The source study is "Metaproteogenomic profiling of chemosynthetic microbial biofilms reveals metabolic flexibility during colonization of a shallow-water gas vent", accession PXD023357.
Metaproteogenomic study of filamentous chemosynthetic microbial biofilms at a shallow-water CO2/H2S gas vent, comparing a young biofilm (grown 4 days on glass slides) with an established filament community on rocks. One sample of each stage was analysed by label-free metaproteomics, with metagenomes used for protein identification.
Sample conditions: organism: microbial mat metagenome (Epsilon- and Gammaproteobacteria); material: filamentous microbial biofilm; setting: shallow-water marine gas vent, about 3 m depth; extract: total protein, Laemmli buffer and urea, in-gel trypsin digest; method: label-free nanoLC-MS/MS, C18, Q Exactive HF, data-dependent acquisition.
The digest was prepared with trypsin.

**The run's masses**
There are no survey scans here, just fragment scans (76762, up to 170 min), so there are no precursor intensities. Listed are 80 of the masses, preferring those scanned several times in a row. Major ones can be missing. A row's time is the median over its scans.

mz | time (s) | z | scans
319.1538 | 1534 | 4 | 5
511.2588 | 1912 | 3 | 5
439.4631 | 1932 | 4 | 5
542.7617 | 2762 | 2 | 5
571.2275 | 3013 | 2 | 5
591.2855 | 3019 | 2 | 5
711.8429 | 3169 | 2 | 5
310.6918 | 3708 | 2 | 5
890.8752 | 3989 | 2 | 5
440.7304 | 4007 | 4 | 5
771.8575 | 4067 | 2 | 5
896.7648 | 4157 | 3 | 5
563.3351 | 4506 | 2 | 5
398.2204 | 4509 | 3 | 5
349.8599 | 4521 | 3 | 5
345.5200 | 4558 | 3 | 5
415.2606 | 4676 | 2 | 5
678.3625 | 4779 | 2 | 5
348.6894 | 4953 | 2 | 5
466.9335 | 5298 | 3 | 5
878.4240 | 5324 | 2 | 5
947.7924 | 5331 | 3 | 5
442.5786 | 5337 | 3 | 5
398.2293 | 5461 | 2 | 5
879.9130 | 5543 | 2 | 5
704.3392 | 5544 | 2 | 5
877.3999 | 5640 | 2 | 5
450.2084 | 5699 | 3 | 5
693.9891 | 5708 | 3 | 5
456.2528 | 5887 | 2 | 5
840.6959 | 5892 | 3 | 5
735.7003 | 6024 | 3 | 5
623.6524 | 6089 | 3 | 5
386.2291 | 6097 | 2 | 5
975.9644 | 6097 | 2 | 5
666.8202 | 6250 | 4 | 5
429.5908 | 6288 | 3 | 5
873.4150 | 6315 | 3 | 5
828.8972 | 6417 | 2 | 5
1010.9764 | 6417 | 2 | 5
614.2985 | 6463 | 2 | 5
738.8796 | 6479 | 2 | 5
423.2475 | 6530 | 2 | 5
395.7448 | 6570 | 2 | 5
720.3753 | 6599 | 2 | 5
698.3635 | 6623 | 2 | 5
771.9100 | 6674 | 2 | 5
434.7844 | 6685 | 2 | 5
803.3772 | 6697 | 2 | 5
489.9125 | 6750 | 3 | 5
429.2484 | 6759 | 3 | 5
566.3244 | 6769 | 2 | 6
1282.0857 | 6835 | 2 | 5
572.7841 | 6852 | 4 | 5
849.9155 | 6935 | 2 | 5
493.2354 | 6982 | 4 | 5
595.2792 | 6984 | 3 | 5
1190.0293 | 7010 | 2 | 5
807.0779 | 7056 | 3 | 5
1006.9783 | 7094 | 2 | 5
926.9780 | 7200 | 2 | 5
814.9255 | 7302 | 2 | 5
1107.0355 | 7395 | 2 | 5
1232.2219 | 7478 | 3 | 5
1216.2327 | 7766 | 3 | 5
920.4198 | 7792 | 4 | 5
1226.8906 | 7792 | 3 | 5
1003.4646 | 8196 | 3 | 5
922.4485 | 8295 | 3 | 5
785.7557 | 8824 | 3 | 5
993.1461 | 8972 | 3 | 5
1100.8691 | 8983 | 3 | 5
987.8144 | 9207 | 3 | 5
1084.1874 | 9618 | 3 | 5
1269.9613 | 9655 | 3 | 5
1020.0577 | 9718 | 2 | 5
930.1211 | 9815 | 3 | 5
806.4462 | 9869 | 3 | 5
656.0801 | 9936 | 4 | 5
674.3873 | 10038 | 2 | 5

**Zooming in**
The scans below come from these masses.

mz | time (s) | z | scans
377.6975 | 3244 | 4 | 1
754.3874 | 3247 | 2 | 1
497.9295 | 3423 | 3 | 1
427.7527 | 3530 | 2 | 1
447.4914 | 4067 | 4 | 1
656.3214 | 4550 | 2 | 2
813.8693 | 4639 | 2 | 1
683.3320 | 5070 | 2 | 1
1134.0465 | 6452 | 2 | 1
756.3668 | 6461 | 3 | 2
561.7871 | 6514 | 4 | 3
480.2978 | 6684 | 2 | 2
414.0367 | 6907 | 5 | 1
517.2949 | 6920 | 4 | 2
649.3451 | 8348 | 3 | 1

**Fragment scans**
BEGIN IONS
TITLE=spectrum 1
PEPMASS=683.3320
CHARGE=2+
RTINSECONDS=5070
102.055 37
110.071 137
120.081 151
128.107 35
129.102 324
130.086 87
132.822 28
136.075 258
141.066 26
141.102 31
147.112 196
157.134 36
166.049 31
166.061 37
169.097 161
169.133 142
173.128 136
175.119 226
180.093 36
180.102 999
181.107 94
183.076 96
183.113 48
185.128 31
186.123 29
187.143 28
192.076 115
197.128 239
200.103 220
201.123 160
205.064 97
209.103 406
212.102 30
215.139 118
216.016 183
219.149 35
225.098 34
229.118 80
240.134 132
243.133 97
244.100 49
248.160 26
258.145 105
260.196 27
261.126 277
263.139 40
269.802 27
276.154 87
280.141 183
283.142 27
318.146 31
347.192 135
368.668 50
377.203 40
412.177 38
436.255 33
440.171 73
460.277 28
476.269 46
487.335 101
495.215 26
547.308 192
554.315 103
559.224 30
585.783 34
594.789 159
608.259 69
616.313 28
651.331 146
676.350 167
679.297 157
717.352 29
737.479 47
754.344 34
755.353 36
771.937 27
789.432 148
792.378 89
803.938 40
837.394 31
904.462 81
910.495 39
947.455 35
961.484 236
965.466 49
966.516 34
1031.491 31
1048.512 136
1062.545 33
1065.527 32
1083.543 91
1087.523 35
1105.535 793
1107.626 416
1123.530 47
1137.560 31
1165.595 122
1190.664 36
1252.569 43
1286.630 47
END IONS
Candidate: LM(+15.99)GSGDLESLAEK, 99%
Fragment assignments: y11 at 1105.535, y1-18 at 129.102, b2 at 261.126, b2-64 at 197.128, y9 at 961.484, y1 at 147.112, y5 at 547.308, y6 at 676.350, y7 at 789.432, parent-64^2 at 651.331, y10 at 1048.512, y3 at 347.192, y2-18 at 258.145, y1-17 at 130.086, y2 at 276.154, y8 at 904.462, y12 at 1252.569, Imm-E at 102.055, b8-64 at 755.353, y11-18 at 1087.523, b3 at 318.146, y10-17 at 1031.491, y4 at 460.277

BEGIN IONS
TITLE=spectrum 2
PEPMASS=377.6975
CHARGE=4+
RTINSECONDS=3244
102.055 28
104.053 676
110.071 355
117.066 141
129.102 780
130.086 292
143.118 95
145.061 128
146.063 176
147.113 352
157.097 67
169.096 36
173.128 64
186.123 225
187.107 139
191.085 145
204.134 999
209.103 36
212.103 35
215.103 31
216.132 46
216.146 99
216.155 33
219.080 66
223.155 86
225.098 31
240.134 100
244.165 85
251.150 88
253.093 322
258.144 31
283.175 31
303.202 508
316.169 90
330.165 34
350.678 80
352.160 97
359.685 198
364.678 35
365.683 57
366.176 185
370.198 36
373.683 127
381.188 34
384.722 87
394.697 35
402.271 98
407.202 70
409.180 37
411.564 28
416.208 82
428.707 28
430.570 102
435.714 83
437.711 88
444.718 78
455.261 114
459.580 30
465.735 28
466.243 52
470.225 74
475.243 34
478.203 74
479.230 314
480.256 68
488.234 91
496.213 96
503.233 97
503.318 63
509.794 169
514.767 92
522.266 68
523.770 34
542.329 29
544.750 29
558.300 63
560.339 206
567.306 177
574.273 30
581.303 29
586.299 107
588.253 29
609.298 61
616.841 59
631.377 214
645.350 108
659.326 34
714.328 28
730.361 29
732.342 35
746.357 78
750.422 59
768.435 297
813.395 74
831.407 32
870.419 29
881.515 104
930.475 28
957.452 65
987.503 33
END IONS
Candidate: no confident match

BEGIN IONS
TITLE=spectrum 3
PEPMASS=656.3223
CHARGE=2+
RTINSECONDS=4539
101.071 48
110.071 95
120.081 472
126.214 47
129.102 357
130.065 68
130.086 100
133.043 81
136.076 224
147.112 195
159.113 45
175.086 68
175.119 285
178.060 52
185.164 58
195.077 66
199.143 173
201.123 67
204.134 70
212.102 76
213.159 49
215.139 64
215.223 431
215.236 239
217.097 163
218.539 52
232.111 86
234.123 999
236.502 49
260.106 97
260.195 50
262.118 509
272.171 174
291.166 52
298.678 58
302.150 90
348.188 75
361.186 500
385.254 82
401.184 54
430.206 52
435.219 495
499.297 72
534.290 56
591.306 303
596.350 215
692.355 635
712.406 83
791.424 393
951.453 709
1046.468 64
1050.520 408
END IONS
Candidate: NFVC(+57.02)VTGVSGSGK, 99%
Fragment assignments: a2 at 234.123, y10 at 951.453, y8 at 692.355, b2 at 262.118, b3 at 361.186, y5 at 435.219, Imm-F at 120.081, y11 at 1050.520, y9 at 791.424, y1-18 at 129.102, y7 at 591.306, y1 at 147.112, y1-17 at 130.086, internal VC(+57.02) at 260.106, internal VC(+57.02)-28 at 232.111, Imm-C(cam) at 133.043, y4 at 348.188, y2 at 204.134, internal VT at 201.123, y6 at 534.290, y3 at 291.166

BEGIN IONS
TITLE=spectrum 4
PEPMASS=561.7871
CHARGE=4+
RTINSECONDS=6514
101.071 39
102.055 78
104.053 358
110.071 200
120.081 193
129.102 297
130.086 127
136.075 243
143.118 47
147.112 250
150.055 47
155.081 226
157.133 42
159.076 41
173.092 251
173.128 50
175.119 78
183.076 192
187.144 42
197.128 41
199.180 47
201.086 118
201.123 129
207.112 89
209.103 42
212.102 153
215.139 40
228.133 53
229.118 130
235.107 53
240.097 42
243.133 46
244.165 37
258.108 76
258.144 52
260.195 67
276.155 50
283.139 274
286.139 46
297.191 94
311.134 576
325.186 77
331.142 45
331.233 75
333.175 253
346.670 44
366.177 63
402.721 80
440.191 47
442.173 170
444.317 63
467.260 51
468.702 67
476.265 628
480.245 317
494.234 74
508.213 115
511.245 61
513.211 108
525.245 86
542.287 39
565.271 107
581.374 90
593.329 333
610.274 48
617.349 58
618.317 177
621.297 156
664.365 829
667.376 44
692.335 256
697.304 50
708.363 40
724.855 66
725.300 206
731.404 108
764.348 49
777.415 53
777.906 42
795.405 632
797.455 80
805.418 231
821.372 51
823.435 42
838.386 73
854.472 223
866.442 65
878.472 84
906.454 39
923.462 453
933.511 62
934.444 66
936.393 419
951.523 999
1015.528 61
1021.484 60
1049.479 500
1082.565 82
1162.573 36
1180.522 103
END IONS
Candidate: TEIM(+15.99)SVDEAKKAGAMALFGEK at M+2, 90%
Fragment assignments: y6 at 664.365, y7 at 795.405, y9 at 923.462, Imm-M at 104.053, y5 at 593.329, y4 at 480.245, y1-18 at 129.102, y3 at 333.175, y1 at 147.112, Imm-F at 120.081, y1-17 at 130.086, Imm-E at 102.055, y8 at 866.442, y2-18 at 258.144, y2 at 276.155, internal AGAM at 331.142

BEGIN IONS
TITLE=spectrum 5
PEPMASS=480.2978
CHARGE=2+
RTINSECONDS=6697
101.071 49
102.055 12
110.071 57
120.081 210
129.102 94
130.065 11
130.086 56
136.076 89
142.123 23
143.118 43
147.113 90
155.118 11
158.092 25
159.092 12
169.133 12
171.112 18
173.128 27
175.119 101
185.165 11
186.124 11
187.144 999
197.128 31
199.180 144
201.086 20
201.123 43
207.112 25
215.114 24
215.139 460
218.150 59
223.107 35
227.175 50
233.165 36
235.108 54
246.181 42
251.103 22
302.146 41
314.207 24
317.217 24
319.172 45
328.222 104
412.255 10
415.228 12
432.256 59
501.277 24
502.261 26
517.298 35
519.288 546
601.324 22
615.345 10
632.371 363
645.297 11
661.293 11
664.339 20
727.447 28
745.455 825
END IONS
Candidate: TILISLSGR, 70%; TIIISLSGR, 25%
Fragment assignments, assuming the first: a2 at 187.144, y7 at 745.455, y5 at 519.288, b2 at 215.139, y6 at 632.371, internal IL-28 at 199.180, b3 at 328.222, y1 at 175.119, y4 at 432.256, internal IL at 227.175, y3 at 319.172, internal IS at 201.123, y3-17 at 302.146, b2-18 at 197.128, y7-18 at 727.447, internal IS-28 at 173.128, y5-17 at 502.261, y1-17 at 158.092, internal LIS at 314.207, y5-18 at 501.277, y2-17 at 215.114, y4-17 at 415.228, y6-17 at 615.345

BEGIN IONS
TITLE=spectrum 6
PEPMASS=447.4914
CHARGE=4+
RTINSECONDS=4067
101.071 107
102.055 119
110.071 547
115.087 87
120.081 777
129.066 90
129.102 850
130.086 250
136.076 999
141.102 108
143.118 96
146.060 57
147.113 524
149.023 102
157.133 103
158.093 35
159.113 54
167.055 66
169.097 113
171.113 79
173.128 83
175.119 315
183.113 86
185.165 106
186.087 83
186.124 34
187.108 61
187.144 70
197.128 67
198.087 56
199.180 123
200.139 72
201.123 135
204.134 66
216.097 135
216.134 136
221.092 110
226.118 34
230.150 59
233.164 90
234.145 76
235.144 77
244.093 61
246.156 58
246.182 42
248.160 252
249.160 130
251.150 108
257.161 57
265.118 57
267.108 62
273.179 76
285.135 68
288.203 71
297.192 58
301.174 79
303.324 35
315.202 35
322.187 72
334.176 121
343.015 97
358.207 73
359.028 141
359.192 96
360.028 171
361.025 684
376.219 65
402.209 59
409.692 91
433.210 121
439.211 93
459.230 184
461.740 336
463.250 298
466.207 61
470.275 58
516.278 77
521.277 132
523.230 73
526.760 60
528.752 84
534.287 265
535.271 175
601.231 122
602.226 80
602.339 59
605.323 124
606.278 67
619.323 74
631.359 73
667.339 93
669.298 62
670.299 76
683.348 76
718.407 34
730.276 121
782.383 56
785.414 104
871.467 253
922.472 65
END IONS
Candidate: SKVNENLHFLAASQTK, 99%
Fragment assignments: y1-18 at 129.102, Imm-F at 120.081, Imm-H at 110.071, y1 at 147.113, b8^2 at 461.740, y4 at 463.250, y5 at 534.287, y2 at 248.160, y1-17 at 130.086, b9^2 at 535.271, b2 at 216.134, y6 at 605.323, Imm-E at 102.055, Imm-Q at 101.071, b7 at 785.414, y3-17 at 359.192, y5-18 at 516.278, y3-18 at 358.207, b8 at 922.472, y3 at 376.219, b9-17^2 at 526.760, y2-18 at 230.150, b3-18 at 297.192, b3 at 315.202, y7 at 718.407

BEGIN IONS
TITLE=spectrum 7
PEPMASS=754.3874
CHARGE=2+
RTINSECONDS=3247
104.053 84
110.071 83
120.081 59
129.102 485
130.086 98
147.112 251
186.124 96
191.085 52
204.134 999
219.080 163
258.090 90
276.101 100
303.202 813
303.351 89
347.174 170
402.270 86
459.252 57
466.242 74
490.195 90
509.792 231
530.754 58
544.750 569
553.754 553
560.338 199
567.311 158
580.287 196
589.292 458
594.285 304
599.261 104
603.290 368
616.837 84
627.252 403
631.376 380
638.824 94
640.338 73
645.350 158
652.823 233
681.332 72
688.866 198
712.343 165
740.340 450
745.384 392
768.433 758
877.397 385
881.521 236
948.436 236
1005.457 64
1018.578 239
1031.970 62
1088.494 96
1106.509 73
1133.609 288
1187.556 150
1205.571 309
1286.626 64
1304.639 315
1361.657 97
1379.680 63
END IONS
Candidate: no reliable match

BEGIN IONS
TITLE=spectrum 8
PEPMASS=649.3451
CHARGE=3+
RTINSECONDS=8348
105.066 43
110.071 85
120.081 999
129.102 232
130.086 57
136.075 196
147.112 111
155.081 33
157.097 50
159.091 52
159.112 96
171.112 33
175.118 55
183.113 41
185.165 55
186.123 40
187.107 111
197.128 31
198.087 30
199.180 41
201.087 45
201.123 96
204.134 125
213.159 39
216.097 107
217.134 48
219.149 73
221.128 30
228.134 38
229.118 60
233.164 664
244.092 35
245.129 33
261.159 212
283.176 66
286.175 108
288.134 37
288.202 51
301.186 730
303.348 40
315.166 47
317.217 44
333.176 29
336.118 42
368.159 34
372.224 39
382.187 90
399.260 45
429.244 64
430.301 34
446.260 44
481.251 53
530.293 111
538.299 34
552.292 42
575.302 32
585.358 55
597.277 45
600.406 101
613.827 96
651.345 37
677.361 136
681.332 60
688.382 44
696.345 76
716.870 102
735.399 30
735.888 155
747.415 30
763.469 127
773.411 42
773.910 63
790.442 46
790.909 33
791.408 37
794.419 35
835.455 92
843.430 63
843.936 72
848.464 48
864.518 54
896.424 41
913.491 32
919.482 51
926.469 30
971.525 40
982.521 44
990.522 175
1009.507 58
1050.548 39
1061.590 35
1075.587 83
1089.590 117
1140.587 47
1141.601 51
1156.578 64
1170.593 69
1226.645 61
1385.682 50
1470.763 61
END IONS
Candidate: FLSQPFHVAEIFTGAPGK, 99%
Fragment assignments: Imm-F at 120.081, y3 at 301.186, a2 at 233.164, y1-18 at 129.102, b2 at 261.159, y10 at 990.522, y14^2 at 735.888, y7 at 677.361, y2 at 204.134, y11 at 1089.590, y6 at 530.293, y2-17 at 187.107, y1 at 147.112, internal SQ at 216.097, y12^2 at 613.827, internal LS at 201.123, internal PFH at 382.187, Imm-H at 110.071, y16^2 isotope at 843.936, y3-18 at 283.176, y5 at 429.244, b10 at 1156.578, y16^2 at 843.430, y14 at 1470.763, y12 at 1226.645, internal PFHVAE at 681.332, y1-17 at 130.086, internal PFHV at 481.251, y9 at 919.482, internal PF-28 at 217.134, y8 at 790.442, internal AE at 201.087, internal PFHVA at 552.292, y8-17 at 773.411, internal LS-18 at 183.113, y2-18 at 186.123, y4 at 372.224, y15-17^2 at 791.408, internal PG at 155.081, internal VA at 171.112, internal PF at 245.129, y15-18^2 at 790.909, internal SQ-18 at 198.087

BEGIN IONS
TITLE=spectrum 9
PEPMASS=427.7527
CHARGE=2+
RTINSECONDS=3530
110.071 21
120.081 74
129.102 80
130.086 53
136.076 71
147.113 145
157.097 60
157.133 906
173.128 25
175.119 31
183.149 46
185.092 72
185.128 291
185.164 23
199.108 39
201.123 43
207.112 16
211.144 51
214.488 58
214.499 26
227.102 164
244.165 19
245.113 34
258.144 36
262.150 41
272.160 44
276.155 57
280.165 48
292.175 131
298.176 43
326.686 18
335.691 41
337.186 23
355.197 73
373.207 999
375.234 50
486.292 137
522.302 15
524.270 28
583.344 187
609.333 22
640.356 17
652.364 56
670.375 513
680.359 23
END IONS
Candidate: AISPLPEK, 95%
Fragment assignments: y3 at 373.207, a2 at 157.133, y6 at 670.375, b2 at 185.128, y5 at 583.344, internal PE at 227.102, y1 at 147.113, y4 at 486.292, y5^2 at 292.175, y1-18 at 129.102, y3-18 at 355.197, internal SP at 185.092, internal SP-28 at 157.097, y2 at 276.155, y6-18 at 652.364, y1-17 at 130.086, internal PL at 211.144, internal ISP-18 at 280.165, internal PL-28 at 183.149, b3 at 272.160, internal ISP at 298.176, internal IS at 201.123, y6^2 at 335.691, internal PE-28 at 199.108, y2-18 at 258.144, internal IS-28 at 173.128, a3 at 244.165, y6-18^2 at 326.686

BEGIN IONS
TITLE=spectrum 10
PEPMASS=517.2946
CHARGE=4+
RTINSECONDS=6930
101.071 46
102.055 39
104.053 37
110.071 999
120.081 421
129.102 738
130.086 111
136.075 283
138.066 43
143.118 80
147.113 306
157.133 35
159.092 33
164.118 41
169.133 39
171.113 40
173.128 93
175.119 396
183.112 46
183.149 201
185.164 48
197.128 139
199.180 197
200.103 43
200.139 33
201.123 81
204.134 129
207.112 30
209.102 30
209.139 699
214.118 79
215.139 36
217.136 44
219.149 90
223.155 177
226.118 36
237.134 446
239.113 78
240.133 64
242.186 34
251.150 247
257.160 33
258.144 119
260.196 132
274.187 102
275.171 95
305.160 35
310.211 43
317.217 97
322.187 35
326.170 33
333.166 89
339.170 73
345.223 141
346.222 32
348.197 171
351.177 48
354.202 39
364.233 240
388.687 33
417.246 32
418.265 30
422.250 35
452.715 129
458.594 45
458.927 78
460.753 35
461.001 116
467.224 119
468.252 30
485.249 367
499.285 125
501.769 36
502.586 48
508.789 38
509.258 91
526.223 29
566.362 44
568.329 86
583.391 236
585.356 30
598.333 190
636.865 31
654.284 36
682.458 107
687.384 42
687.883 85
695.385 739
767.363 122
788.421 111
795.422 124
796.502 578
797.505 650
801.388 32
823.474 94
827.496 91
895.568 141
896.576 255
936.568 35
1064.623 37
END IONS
Candidate: LLHITDTHAQLKPIYFR, 99%
Fragment assignments: Imm-H at 110.071, y5 at 695.385, Imm-F at 120.081, y1 at 175.119, y3 at 485.249, Imm-Y at 136.075, b3 at 364.233, a2 at 199.180, y4 at 598.333, y5^2 at 348.197, y13^2 at 795.422, internal HITD at 467.224, y6 at 823.474, y9^2 at 568.329, Imm-Q at 101.071, y11^3 at 458.594, y11^2 at 687.384, y8 at 1064.623, b9^2 at 501.769, y15^4 at 460.753, y7 at 936.568, y2-17 at 305.160, y2 at 322.187, b3-18 at 346.222, y10^2 at 636.865

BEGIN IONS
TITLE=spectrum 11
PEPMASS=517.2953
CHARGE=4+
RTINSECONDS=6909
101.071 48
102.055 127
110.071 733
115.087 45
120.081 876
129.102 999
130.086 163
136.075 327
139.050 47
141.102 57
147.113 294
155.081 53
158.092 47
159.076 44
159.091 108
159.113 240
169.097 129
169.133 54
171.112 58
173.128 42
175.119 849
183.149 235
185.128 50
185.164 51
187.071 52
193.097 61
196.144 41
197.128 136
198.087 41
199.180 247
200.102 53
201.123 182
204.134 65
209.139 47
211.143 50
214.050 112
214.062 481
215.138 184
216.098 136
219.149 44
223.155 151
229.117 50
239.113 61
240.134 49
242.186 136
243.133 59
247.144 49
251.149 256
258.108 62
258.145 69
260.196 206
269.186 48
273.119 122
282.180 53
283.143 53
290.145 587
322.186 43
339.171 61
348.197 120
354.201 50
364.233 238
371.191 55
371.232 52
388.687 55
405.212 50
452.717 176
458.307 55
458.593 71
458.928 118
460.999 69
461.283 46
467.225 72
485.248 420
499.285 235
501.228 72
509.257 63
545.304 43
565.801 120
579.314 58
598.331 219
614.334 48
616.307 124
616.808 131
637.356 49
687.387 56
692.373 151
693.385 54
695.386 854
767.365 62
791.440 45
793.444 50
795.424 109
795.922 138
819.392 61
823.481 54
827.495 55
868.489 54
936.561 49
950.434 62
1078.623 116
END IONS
Same precursor as scan 10 and at about the same time. Shared peaks include scan 10's y4, y5, y5^2, y6, y7, y11^2, y11^3 and y13^2.
Candidate: LLHITDTHAQLKPIYFR, 99%
Fragment assignments: Imm-F at 120.081, y5 at 695.386, y1 at 175.119, Imm-H at 110.071, y3 at 485.248, Imm-Y at 136.075, a2 at 199.180, b3 at 364.233, y4 at 598.331, y13^2 isotope at 795.922, y5^2 at 348.197, b10^2 at 565.801, y11^3 isotope at 458.928, y13^2 at 795.424, internal HITD at 467.225, y11^3 at 458.593, y11^2 at 687.387, y6 at 823.481, b6 at 693.385, y7 at 936.561, Imm-Q at 101.071, y1-17 at 158.092, y2 at 322.186

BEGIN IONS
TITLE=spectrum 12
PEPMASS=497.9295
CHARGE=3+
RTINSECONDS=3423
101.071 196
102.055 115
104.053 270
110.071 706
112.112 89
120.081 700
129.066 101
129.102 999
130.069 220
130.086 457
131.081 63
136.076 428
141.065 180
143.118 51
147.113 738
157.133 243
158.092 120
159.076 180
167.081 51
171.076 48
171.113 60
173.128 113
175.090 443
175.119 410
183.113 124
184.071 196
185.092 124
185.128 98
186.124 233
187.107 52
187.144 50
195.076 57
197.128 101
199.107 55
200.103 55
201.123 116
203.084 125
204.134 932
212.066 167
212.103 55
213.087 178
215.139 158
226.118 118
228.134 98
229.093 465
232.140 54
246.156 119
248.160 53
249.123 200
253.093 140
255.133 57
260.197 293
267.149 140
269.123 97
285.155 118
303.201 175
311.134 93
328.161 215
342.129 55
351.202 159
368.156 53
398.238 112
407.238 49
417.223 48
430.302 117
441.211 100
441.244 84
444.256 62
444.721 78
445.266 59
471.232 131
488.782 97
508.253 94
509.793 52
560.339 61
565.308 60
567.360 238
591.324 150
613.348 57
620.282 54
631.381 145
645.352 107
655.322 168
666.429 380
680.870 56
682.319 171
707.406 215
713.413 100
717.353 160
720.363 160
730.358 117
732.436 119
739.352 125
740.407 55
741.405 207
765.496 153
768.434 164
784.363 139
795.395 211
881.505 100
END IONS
Candidate: MAGVDHIHAGTVVGK, 99%
Fragment assignments: y1-18 at 129.102, y2 at 204.134, y1 at 147.113, Imm-H at 110.071, y1-17 at 130.086, a2 at 175.090, Imm-M at 104.053, y2-18 at 186.124, y3 at 303.201, y8 at 768.434, y7 at 631.381, b2 at 203.084, y13^2 at 645.352, internal AGV at 228.134, y6 at 560.339, y14^2 at 680.870, y2-17 at 187.107, y10^2 at 509.793

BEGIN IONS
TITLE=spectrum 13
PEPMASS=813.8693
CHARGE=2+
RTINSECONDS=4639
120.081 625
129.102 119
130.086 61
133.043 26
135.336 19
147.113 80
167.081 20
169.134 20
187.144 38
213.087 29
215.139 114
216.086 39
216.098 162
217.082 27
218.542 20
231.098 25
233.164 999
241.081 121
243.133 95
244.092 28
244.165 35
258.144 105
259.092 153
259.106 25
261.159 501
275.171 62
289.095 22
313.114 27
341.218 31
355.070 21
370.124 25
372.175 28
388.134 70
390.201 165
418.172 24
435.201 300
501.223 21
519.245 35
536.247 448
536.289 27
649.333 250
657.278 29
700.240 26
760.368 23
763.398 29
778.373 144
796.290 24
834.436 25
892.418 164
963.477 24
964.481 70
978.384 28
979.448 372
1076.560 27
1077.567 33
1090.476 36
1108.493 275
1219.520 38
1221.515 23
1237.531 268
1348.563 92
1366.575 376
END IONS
Candidate: FLEEESNELTC(+57.02)QK, 99%
Fragment assignments: a2 at 233.164, Imm-F at 120.081, b2 at 261.159, y4 at 536.247, y11 at 1366.575, y8 at 979.448, y3 at 435.201, y9 at 1108.493, y10 at 1237.531, y5 at 649.333, b3 at 390.201, y7 at 892.418, internal NE-28 at 216.098, internal EE at 259.092, y6 at 778.373, internal EE-18 at 241.081, y1-18 at 129.102, internal LT at 215.139, y2-17 at 258.144, internal LE at 243.133, y11-18 at 1348.563, y1 at 147.113, internal EEE at 388.134, y2 at 275.171, y1-17 at 130.086, y10-18 at 1219.520, internal LT-28 at 187.144, y9-18 at 1090.476, b4 at 519.245, internal LEE at 372.175, internal NE at 244.092, internal ES at 217.082, Imm-C(cam) at 133.043, internal EE-28 at 231.098, internal EEE-18 at 370.124, y3-17 at 418.172, y6-18 at 760.368, internal C(+57.02)Q at 289.095

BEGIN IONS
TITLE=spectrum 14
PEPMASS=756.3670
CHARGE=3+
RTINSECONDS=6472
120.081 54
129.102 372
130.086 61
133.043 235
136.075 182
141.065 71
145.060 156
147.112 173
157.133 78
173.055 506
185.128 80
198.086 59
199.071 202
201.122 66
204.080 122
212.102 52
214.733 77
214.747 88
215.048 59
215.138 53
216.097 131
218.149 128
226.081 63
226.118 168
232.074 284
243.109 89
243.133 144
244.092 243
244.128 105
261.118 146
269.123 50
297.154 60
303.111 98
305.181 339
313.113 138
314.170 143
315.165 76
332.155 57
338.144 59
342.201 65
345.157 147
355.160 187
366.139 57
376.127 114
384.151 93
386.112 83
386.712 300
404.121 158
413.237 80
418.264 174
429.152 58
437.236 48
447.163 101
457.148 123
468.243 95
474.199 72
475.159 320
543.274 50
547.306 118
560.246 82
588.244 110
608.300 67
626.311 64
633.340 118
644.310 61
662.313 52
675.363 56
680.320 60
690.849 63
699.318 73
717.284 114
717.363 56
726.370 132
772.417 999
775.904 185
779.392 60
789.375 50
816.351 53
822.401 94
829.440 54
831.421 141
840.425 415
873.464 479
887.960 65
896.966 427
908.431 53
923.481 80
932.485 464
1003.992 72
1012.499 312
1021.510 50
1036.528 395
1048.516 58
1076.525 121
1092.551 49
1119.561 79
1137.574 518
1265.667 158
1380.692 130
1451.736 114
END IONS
Candidate: N(+0.98)GAC(+57.02)AIEVADKTYTPQEISAK, 99%
Fragment assignments: y7 at 772.417, y10 at 1137.574, b2 at 173.055, y8 at 873.464, y17^2 at 932.485, y16^2 at 896.966, y15^2 at 840.425, y9 at 1036.528, y1-18 at 129.102, y3 at 305.181, b5 at 475.159, y18^2 at 1012.499, y7^2 at 386.712, internal AC(+57.02) at 232.074, b3 at 244.092, Imm-C(cam) at 133.043, internal PQE at 355.160, y14^2 at 775.904, Imm-Y at 136.075, y4 at 418.264, y1 at 147.112, internal PQ at 226.118, b4 at 404.121, y11 at 1265.667, a2 at 145.060, internal C(+57.02)AI at 345.157, internal IE at 243.133, internal AIE at 314.170, y15-18^2 at 831.421, y13^2 at 726.370, a3 at 216.097, y12 at 1380.692, y2 at 218.149, b5-18 at 457.148, internal AC(+57.02)-28 at 204.080, y20^2 at 1076.525, y5 at 547.306, y11^2 at 633.340, a4 at 376.127, b7 at 717.284, y13 at 1451.736, b6 at 588.244, internal DK at 244.128, a5 at 447.163, internal AC(+57.02)A at 303.111, internal PQEI at 468.243, b4-18 at 386.112, a6 at 560.246, internal AI at 185.128, internal AIEV at 413.237, y17-18^2 at 923.481, y10-18 at 1119.561, internal AI-28 at 157.133, internal ADK at 315.165, y18-17^2 at 1003.992, internal C(+57.02)AIE at 474.199, y2-17 at 201.122, y16-18^2 at 887.960, internal IEV at 342.201, internal PQEISA at 626.311, b3-18 at 226.081, y12^2 at 690.849, y1-17 at 130.086, y6 at 675.363, y13-18^2 at 717.363, internal IE-28 at 215.138, b8 at 816.351, y8^2 at 437.236

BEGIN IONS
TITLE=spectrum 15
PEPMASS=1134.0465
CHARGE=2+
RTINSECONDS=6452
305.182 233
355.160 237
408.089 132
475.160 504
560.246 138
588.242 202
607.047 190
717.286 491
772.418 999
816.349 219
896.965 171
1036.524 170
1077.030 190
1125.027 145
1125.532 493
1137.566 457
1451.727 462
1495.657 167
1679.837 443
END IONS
Same neutral mass as scan 14, in a different charge state and at about the same time. Recurring here: that scan's b7, b8, y3, y7, y9, y10, y13 and y16^2.
Candidate: N(+0.98)GAC(+57.02)AIEVADKTYTPQEISAK, 85%
Fragment assignments: y7 at 772.418, b5 at 475.160, parent-17^2 at 1125.532, b7 at 717.286, y13 at 1451.727, y10 at 1137.566, y15 at 1679.837, internal PQE at 355.160, y3 at 305.182, b8 at 816.349, b6 at 588.242, y16^2 at 896.965, y9 at 1036.524, b14 at 1495.657, parent-18^2 at 1125.027, a6 at 560.246

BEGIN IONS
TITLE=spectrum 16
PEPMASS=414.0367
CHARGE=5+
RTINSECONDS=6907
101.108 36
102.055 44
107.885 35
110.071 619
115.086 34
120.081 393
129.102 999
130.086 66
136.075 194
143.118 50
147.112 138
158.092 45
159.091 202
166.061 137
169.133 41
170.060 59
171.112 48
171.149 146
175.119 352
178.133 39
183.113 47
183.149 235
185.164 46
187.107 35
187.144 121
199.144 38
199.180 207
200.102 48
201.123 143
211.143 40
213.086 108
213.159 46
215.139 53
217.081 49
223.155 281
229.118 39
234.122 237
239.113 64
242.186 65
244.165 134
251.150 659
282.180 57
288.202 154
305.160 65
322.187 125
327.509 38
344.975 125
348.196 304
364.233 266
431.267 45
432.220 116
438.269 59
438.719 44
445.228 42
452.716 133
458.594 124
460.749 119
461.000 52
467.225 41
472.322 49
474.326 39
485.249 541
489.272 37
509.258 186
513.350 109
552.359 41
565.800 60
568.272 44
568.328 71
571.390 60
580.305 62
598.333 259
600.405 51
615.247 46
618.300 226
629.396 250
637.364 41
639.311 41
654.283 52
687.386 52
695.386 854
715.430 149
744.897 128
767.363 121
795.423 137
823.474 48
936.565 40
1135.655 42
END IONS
Same neutral mass as scan 10, in a different charge state and at about the same time. Shared peaks include that scan's y5, y5^2, y6, y7, y9^2, y11^2, y11^3 and y13^2.
Candidate: LLHITDTHAQLKPIYFR, 95%
Fragment assignments: y5 at 695.386, internal LH at 251.150, Imm-H at 110.071, y3 at 485.249, Imm-F at 120.081, y1 at 175.119, y5^2 at 348.196, internal LH-28 at 223.155, b3 at 364.233, y4 at 598.333, internal PI-28 at 183.149, a2 at 199.180, Imm-Y at 136.075, y13^2 at 795.423, y12^2 at 744.897, y2 at 322.187, y11^3 at 458.594, internal IT-28 at 187.144, y9^2 at 568.328, internal LK at 242.186, y2-17 at 305.160, internal TH at 239.113, b10^2 at 565.800, internal IT at 215.139, y11^2 at 687.386, internal TD at 217.081, internal AQ at 200.102, y6 at 823.474, y1-17 at 158.092, y9 at 1135.655, internal HITD at 467.225, y7 at 936.565, internal PI at 211.143, Imm-K at 101.108

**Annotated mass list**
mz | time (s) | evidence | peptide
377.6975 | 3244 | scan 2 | unknown
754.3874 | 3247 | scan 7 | unknown
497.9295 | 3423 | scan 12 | MAGVDHIHAGTVVGK
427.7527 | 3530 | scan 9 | AISPLPEK
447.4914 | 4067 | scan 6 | SKVNENLHFLAASQTK
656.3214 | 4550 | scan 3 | NFVC(+57.02)VTGVSGSGK
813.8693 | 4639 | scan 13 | FLEEESNELTC(+57.02)QK
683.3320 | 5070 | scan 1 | LM(+15.99)GSGDLESLAEK
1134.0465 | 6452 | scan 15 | N(+0.98)GAC(+57.02)AIEVADKTYTPQEISAK
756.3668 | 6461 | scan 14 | N(+0.98)GAC(+57.02)AIEVADKTYTPQEISAK
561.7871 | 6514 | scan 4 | TEIM(+15.99)SVDEAKKAGAMALFGEK at M+2
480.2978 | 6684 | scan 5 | TILISLSGR (I or L uncertain)
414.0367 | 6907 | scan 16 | LLHITDTHAQLKPIYFR
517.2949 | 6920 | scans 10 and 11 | LLHITDTHAQLKPIYFR
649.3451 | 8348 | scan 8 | FLSQPFHVAEIFTGAPGK